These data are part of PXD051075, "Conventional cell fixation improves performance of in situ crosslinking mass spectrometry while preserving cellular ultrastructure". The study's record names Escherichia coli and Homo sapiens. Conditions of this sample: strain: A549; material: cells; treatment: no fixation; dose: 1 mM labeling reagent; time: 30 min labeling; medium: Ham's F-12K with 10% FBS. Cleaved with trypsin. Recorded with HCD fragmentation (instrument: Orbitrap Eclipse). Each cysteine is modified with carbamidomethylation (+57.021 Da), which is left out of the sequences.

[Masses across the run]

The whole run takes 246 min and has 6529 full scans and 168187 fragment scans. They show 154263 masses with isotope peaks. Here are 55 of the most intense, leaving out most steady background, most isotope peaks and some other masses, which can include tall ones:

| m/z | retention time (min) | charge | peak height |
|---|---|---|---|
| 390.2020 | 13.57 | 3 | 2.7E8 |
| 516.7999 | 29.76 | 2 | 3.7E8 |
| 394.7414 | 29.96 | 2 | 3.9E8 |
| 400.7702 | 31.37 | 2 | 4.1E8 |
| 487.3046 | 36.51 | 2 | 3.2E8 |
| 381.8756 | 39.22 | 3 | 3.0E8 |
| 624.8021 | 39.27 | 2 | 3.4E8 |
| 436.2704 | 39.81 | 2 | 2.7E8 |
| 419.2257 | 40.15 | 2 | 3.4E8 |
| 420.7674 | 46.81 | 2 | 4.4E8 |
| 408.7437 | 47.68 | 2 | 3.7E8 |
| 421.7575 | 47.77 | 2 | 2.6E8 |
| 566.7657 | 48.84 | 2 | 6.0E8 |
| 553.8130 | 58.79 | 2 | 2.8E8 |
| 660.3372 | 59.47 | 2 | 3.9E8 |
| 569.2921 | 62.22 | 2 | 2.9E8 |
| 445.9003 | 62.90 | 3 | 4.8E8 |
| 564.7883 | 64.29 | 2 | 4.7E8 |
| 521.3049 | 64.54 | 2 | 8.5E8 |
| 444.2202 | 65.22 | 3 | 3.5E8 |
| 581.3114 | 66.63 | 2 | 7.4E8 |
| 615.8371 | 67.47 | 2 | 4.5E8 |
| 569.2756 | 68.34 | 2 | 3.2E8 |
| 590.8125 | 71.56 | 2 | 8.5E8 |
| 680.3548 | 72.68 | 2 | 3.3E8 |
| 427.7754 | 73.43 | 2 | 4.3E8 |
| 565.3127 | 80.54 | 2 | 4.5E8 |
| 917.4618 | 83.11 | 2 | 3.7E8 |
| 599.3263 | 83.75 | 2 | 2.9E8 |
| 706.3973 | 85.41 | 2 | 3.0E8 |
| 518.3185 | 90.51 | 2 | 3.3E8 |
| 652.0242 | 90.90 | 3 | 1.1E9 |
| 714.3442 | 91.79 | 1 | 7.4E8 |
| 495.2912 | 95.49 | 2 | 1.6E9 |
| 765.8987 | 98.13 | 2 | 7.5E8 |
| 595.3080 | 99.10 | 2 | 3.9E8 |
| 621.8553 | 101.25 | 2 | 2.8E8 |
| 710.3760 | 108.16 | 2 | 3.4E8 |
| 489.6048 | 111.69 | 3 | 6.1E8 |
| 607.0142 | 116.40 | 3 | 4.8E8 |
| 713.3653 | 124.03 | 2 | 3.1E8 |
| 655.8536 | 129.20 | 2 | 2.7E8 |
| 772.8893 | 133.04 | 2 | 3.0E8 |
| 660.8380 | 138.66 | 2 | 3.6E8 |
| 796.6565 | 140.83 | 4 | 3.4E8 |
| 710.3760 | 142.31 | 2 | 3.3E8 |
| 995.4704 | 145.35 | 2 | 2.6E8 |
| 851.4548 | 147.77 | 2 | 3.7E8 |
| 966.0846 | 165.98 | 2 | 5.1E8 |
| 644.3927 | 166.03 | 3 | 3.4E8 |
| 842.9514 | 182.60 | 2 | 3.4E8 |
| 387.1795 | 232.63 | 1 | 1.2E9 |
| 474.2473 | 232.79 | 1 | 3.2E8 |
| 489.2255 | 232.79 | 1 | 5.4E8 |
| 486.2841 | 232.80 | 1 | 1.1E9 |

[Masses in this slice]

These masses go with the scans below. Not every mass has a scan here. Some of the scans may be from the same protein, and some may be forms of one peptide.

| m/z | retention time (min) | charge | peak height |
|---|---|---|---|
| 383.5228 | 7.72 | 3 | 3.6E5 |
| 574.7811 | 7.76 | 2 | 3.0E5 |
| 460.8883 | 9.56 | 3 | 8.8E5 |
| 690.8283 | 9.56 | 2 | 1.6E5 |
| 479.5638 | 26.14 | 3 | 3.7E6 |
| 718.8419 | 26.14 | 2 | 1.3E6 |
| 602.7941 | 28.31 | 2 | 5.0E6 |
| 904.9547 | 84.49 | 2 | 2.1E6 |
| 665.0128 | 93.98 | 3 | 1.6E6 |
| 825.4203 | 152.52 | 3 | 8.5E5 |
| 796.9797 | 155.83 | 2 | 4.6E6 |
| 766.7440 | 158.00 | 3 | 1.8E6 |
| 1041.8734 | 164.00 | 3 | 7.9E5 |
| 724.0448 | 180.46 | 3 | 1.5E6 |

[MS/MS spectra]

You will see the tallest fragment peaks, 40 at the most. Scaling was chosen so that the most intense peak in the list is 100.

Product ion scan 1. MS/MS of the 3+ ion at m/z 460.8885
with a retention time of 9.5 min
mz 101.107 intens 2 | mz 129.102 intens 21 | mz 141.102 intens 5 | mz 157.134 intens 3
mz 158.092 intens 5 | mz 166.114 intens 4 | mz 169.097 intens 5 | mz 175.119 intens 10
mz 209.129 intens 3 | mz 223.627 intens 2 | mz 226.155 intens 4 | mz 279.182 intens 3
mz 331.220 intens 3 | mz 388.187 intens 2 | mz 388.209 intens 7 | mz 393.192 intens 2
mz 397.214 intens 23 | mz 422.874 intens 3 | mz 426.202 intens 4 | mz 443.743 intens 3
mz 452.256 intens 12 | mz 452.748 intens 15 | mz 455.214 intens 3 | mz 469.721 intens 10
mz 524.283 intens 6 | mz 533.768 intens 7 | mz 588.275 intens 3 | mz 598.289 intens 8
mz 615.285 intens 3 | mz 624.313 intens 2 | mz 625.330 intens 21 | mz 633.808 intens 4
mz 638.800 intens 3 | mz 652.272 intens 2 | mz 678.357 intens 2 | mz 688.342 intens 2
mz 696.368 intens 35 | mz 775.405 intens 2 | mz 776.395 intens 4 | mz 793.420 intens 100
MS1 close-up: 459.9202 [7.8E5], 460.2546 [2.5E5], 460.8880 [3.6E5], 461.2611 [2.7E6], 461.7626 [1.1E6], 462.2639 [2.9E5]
Likeliest peptide: NAEKYAEEDRR (confident, 99%)
Protein: Stress-70 protein, mitochondrial (HSPA9, P38646)
Peaks accounted for: 175.12: y1, 331.22: y2, 166.11: y2++, 223.63: y3++, 388.19: y6++, 469.72: y7++, 533.77: y8++, 598.29: y9++, 633.81: y10++, 422.87: y10+++, 426.20: b4-NH3, 588.28: b5-H2O, 158.09: a2, 455.21: prec-NH3+++, 101.11: imm. K
Likely co-fragmented peptide: KPATSYVR/2 at m/z 461.26, with 226.16: b2, 524.28: y4, 625.33: y5, 696.37: y6, 793.42: y7

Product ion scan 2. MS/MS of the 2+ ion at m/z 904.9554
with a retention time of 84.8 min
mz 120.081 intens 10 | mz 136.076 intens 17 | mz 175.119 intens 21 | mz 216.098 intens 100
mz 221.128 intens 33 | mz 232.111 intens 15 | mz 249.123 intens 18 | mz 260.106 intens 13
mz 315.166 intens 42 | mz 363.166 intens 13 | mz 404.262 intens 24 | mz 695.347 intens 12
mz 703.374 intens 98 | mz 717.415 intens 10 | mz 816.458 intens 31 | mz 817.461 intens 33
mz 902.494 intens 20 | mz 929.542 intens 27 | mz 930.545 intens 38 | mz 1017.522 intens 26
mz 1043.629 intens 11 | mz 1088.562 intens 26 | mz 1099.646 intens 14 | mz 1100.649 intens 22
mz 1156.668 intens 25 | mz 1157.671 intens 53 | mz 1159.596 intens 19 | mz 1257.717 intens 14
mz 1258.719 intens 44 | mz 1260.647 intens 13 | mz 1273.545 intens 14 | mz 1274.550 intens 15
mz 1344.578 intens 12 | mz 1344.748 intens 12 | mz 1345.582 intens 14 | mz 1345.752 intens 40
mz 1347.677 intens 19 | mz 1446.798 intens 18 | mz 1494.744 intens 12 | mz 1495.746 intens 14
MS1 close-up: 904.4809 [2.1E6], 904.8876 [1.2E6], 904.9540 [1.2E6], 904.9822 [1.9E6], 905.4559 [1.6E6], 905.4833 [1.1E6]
Likeliest peptide: SQVFSTAADGQTQVEIK (confident, 99%)
Protein: Stress-70 protein, mitochondrial (HSPA9, P38646)
Peaks accounted for: 717.42: y6, 902.49: y8, 1017.52: y9, 1088.56: y10, 1159.60: y11, 1260.65: y12, 1347.68: y13, 1494.74: y14, 216.10: b2, 315.17: b3, 120.08: imm. F, 1495.75: y14 isotope

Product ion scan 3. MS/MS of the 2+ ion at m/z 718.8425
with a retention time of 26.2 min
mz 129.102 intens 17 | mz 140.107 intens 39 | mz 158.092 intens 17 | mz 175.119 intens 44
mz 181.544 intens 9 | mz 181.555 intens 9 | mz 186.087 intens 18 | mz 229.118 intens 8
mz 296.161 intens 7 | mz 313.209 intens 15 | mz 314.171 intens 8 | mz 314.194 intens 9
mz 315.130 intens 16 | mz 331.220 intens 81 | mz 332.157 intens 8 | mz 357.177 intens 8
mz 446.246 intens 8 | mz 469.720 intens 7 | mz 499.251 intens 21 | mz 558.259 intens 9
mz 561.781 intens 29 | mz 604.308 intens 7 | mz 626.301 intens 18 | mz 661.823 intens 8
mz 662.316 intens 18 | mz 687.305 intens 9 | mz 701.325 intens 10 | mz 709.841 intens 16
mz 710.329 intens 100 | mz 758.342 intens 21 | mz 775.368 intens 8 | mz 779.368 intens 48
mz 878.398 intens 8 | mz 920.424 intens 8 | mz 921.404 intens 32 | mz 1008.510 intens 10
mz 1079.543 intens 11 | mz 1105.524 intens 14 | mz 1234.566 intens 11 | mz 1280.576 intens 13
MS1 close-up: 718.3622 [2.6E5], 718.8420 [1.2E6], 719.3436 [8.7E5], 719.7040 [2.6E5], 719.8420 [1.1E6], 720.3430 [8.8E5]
Compared with scan 1, this peptide measures about 56.03 Da heavier. Recurring here: that scan's y1, y2 and y7++. Moved by the same mass, divided by the ion's charge: scan 1's y8++ to 561.78, y9++ to 626.30, y10++ to 661.82.
Likeliest peptide: NAEK[Propionyl]YAEEDRR (probable, 90%)
Protein: Stress-70 protein, mitochondrial (HSPA9, P38646)
Peaks accounted for: 175.12: y1, 331.22: y2, 446.25: y3, 775.37: y6, 469.72: y7++, 561.78: y8++, 626.30: y9++, 661.82: y10++, 186.09: b2, 315.13: b3, 499.25: b4, 662.32: b5, 313.21: y2-H2O, 314.19: y2-NH3, 558.26: y4-NH3, 687.31: y5-NH3, 758.34: y6-NH3, 920.42: y7-H2O, 921.40: y7-NH3, 1105.52: y8-NH3, 1234.57: y9-NH3, 158.09: a2, 709.84: prec-H2O++, 710.33: prec-NH3++, 296.16: int. EK[Propionyl]-H2O, 314.17: int. EK[Propionyl]

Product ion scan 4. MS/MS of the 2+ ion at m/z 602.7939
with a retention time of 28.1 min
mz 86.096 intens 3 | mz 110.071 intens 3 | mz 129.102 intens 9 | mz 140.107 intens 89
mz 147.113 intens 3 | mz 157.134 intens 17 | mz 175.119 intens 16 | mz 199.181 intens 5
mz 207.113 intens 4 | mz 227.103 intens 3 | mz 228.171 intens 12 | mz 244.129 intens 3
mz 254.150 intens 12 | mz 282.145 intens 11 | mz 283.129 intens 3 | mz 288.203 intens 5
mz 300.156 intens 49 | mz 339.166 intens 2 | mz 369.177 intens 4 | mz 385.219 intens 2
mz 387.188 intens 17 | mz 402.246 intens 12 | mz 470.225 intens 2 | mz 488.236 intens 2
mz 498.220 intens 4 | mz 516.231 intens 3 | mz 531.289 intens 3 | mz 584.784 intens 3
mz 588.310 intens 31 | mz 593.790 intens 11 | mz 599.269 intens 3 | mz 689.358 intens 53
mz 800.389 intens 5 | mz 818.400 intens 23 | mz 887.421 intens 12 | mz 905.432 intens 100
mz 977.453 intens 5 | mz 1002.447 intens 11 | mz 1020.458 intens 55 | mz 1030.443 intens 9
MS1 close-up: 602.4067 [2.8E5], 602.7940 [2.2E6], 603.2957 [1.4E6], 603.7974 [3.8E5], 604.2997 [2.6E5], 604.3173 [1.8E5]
Likeliest peptide: K[Propionyl]DSETGENIR (likely, 80%); else [Propionyl]-KDSETGENIR (unlikely, 5%)
Localization is not certain.
Protein: Stress-70 protein, mitochondrial (HSPA9, P38646)
Peaks accounted for (first sequence): 175.12: y1, 288.20: y2, 402.25: y3, 531.29: y4, 588.31: y5, 689.36: y6, 818.40: y7, 905.43: y8, 1020.46: y9, 300.16: b2, 387.19: b3, 516.23: b4, 385.22: y3-NH3, 800.39: y7-H2O, 887.42: y8-H2O, 1002.45: y9-H2O, 282.15: b2-H2O, 283.13: b2-NH3, 369.18: b3-H2O, 498.22: b4-H2O, 599.27: b5-H2O, 157.13: a1, 488.24: a4, 593.79: prec-H2O++, 86.10: imm. L/I

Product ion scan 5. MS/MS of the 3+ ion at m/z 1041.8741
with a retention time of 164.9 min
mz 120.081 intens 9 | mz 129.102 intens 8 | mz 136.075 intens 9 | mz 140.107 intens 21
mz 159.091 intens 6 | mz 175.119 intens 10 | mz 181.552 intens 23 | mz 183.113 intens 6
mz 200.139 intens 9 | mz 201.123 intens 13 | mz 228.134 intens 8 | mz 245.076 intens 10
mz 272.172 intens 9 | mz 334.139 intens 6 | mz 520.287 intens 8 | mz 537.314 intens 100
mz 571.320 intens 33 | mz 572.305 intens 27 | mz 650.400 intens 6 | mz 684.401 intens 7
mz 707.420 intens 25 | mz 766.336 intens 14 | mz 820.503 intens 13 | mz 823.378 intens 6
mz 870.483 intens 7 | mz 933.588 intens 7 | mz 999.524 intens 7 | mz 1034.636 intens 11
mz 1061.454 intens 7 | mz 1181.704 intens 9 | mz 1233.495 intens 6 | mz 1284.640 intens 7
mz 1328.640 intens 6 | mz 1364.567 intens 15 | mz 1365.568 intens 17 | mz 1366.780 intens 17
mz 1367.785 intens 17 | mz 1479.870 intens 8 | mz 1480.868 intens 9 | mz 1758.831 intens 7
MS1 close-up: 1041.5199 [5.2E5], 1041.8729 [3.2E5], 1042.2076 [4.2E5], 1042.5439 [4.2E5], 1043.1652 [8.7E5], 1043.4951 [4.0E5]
Likeliest peptide: VCQGEREMAGDNK[Propionyl]LLGQFTLIGIPPAPR (probable, 90%)
Protein: Stress-70 protein, mitochondrial (HSPA9, P38646)
Peaks accounted for: 175.12: y1, 272.17: y2, 537.31: y5, 650.40: y6, 707.42: y7, 820.50: y8, 933.59: y9, 1034.64: y10, 1181.70: y11, 1366.78: y13, 1479.87: y14, 1061.45: b9, 1233.50: b11, 766.34: b13++, 520.29: y5-NH3, 120.08: imm. F, 1367.79: y13 isotope, 1480.87: y14 isotope

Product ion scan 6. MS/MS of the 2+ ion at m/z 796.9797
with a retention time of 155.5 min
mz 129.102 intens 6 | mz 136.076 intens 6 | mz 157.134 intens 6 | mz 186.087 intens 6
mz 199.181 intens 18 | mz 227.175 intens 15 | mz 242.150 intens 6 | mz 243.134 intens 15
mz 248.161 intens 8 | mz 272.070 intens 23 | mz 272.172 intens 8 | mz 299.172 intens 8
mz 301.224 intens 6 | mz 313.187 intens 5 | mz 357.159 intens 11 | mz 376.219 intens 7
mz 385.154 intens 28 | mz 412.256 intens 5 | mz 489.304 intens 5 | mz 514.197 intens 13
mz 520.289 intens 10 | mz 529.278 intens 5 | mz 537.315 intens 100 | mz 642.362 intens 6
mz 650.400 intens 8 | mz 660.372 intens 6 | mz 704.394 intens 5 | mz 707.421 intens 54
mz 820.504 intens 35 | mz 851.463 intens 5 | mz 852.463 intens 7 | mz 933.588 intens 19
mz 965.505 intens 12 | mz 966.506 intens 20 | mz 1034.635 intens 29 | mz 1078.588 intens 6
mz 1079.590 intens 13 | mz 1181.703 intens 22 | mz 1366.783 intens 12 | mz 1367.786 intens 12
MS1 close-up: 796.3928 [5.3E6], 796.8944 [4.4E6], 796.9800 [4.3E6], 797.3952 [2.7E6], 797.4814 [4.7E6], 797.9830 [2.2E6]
Against scan 5, the neutral mass is about 1530.66 Da lighter. Shared peaks include that scan's y5, y6, y7, y8, y9, y10, y11 and y13.
Likeliest peptide: LLGQFTLIGIPPAPR (confident, 99%)
Protein: Stress-70 protein, mitochondrial (HSPA9, P38646)
Peaks accounted for: 272.17: y2, 537.32: y5, 650.40: y6, 707.42: y7, 820.50: y8, 933.59: y9, 1034.64: y10, 1181.70: y11, 1366.78: y13, 227.18: b2, 412.26: b4, 660.37: b6, 520.29: y5-NH3, 642.36: b6-H2O, 199.18: a2, 186.09: int. GQ, 299.17: int. LGQ, 1367.79: y13 isotope

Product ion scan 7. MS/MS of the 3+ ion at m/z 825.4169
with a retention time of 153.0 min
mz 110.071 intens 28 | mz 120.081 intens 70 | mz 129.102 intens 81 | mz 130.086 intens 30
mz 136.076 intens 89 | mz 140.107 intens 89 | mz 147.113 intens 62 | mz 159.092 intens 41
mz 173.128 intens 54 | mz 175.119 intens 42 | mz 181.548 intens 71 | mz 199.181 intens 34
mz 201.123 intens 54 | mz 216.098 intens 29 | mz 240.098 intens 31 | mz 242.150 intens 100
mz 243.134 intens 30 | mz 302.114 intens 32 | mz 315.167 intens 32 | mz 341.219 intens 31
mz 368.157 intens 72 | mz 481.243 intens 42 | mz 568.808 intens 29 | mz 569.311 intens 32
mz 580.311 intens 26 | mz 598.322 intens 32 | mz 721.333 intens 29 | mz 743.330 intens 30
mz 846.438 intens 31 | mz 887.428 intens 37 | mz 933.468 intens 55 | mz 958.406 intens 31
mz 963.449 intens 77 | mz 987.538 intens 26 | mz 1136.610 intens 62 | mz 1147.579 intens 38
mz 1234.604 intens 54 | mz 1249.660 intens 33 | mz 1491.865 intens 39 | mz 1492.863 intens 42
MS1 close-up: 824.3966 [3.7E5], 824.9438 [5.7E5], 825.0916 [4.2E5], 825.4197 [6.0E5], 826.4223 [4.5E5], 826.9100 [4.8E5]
Likeliest peptide: EQQIVIQSSGGLSK[Propionyl]DDIENMVK (possible, 40%); else something unlisted (possible, 60%)
Protein: Stress-70 protein, mitochondrial (HSPA9, P38646), if the peptide is right
Peaks accounted for: 147.11: y1, 963.45: y8, 1147.58: y9, 1234.60: y10, 598.32: b5, 129.10: y1-H2O, 130.09: y1-NH3, 240.10: b2-H2O, 368.16: b3-H2O, 481.24: b4-H2O, 580.31: b5-H2O, 315.17: int. SGGL, 341.22: int. QIV

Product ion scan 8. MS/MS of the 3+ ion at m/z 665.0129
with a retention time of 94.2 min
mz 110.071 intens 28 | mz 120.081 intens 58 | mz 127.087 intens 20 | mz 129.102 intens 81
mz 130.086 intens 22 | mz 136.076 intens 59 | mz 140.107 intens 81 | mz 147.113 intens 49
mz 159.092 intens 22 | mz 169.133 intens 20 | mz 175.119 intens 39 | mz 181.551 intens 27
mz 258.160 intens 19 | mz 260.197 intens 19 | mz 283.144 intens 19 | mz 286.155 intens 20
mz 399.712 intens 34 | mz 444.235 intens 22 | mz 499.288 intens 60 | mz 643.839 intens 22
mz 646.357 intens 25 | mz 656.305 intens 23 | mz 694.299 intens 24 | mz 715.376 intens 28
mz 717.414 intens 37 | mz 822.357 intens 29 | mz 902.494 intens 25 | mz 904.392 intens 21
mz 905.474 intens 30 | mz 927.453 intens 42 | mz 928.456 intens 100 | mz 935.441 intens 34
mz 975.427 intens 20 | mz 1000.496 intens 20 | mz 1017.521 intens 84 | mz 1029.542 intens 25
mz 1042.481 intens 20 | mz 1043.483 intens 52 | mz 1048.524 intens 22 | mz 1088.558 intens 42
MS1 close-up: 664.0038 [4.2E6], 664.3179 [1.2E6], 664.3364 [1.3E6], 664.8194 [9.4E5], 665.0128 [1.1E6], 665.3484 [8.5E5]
Likeliest peptide: K[Propionyl]SQVFSTAADGQTQVEIK (unlikely, 25%); else [Propionyl]-KSQVFSTAADGQTQVEIK (unlikely, 5%); else something unlisted (likely, 70%)
Localization is not certain.
Protein: Stress-70 protein, mitochondrial (HSPA9, P38646), if the peptide is right
Peaks accounted for (first sequence): 147.11: y1, 260.20: y2, 717.41: y6, 902.49: y8, 1017.52: y9, 1088.56: y10, 499.29: b4, 646.36: b5, 905.47: b8, 129.10: y1-H2O, 130.09: y1-NH3, 1000.50: y9-NH3, 715.38: b6-H2O, 444.24: b8-H2O++, 120.08: imm. F

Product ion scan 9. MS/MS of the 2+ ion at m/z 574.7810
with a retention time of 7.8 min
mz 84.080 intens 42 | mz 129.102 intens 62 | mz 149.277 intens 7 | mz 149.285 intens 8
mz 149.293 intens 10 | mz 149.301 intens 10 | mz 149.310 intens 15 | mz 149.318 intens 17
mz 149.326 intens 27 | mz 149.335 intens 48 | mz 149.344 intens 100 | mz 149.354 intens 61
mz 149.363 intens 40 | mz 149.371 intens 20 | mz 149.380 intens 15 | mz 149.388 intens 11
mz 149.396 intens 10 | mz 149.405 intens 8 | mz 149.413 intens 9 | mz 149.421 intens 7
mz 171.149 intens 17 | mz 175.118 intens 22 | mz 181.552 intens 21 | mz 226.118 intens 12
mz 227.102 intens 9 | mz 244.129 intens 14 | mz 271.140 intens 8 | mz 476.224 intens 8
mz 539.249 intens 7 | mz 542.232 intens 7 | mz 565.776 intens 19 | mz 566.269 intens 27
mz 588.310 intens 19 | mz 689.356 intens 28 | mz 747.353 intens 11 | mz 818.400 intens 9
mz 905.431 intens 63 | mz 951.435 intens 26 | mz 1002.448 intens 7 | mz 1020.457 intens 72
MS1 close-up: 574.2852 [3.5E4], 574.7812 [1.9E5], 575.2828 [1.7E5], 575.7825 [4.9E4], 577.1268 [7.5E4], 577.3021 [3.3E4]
Likeliest peptide: KDSETGENIR (confident, 99%)
Protein: Stress-70 protein, mitochondrial (HSPA9, P38646)
Peaks accounted for: 175.12: y1, 588.31: y5, 689.36: y6, 818.40: y7, 905.43: y8, 1020.46: y9, 244.13: b2, 1002.45: y9-H2O, 226.12: b2-H2O, 227.10: b2-NH3, 565.78: prec-H2O++, 566.27: prec-NH3++, 84.08: imm. K-NH3

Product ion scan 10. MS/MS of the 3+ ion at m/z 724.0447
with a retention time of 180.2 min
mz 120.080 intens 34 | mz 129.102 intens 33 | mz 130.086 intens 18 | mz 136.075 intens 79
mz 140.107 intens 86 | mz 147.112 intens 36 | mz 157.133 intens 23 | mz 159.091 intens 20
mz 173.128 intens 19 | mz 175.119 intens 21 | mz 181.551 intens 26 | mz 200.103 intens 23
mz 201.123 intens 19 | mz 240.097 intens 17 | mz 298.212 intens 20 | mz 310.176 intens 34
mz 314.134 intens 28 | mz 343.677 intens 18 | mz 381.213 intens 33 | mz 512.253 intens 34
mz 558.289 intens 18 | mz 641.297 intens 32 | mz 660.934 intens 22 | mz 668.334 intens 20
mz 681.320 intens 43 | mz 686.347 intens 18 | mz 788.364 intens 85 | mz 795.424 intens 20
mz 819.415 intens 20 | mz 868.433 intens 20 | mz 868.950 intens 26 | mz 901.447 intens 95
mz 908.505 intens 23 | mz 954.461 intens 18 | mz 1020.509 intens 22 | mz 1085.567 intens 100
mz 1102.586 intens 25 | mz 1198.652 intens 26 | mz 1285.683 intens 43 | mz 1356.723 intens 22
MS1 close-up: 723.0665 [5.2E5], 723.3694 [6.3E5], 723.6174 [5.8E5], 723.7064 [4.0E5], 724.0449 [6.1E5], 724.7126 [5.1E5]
Likeliest peptide: QAASSLQQASLK[Propionyl]LFEMAYK (probable, 90%)
Protein: Stress-70 protein, mitochondrial (HSPA9, P38646)
Peaks accounted for: 147.11: y1, 310.18: y2, 381.21: y3, 512.25: y4, 641.30: y5, 788.36: y6, 901.45: y7, 1198.65: y9, 1285.68: y10, 1356.72: y11, 200.10: b2, 558.29: b6, 686.35: b7, 1085.57: b11, 129.10: y1-H2O, 130.09: y1-NH3, 668.33: b7-H2O, 954.46: b10-H2O, 173.13: int. SL-CO, 201.12: int. SL, 298.21: int. LK[Propionyl], 120.08: imm. F, 136.08: imm. Y

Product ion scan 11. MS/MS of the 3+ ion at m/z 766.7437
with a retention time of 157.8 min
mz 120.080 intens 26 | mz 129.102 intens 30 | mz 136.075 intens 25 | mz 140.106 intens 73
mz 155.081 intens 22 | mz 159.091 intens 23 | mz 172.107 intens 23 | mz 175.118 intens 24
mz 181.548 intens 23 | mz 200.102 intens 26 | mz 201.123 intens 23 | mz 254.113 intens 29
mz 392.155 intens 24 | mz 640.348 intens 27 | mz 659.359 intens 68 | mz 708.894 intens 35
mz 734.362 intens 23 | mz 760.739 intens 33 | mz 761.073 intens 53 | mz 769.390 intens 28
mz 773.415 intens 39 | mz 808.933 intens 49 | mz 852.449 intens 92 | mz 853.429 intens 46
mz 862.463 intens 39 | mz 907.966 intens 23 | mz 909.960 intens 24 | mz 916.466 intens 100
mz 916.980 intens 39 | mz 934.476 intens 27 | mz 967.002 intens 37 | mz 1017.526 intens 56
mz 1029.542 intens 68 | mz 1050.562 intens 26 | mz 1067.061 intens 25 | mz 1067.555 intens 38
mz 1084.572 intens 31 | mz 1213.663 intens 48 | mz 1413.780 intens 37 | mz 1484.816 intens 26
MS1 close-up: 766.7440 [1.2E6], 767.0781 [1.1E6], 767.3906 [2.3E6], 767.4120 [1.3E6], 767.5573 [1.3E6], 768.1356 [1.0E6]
Likeliest peptide: QAASSLQQASLK[Propionyl]LFEMAYKK (possible, 40%); else something unlisted (possible, 60%)
Protein: Stress-70 protein, mitochondrial (HSPA9, P38646), if the peptide is right
Peaks accounted for: 640.35: y5, 769.39: y6, 916.47: y7, 1029.54: y8, 1213.66: y9, 1413.78: y11, 1484.82: y12, 200.10: b2, 129.10: y1-H2O, 862.46: y14-NH3++, 254.11: b3-NH3, 1067.56: b11-H2O, 172.11: a2, 760.74: prec-H2O+++, 761.07: prec-NH3+++, 201.12: int. SL, 120.08: imm. F, 136.08: imm. Y

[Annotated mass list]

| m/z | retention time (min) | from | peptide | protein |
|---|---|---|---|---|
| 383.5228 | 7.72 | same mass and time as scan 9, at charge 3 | KDSETGENIR | HSPA9 |
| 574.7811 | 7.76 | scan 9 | KDSETGENIR | HSPA9 |
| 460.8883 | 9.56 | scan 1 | NAEKYAEEDRR | HSPA9 |
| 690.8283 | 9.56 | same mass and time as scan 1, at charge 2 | NAEKYAEEDRR | HSPA9 |
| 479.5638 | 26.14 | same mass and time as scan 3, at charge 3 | NAEK[Propionyl]YAEEDRR | HSPA9 |
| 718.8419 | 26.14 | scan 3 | NAEK[Propionyl]YAEEDRR | HSPA9 |
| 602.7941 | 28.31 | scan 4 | K[Propionyl]DSETGENIR (site uncertain) | HSPA9 |
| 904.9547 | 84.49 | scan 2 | SQVFSTAADGQTQVEIK | HSPA9 |
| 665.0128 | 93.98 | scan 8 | K[Propionyl]SQVFSTAADGQTQVEIK (only a guess) | HSPA9, if the peptide is right |
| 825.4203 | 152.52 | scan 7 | EQQIVIQSSGGLSK[Propionyl]DDIENMVK (only a guess) | HSPA9, if the peptide is right |
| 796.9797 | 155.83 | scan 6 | LLGQFTLIGIPPAPR | HSPA9 |
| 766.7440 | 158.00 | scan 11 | QAASSLQQASLK[Propionyl]LFEMAYKK (only a guess) | HSPA9, if the peptide is right |
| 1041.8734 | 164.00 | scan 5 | VCQGEREMAGDNK[Propionyl]LLGQFTLIGIPPAPR | HSPA9 |
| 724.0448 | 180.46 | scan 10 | QAASSLQQASLK[Propionyl]LFEMAYK | HSPA9 |

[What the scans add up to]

- Scans 1, 2, 3, 4, 5, 6, 9 and 10: 6 peptides of Stress-70 protein, mitochondrial (HSPA9, P38646). These scans cover residues 469-513, 564-574 and 625-653 of its 679 residues. Scans 7, 8 and 11 may belong here too.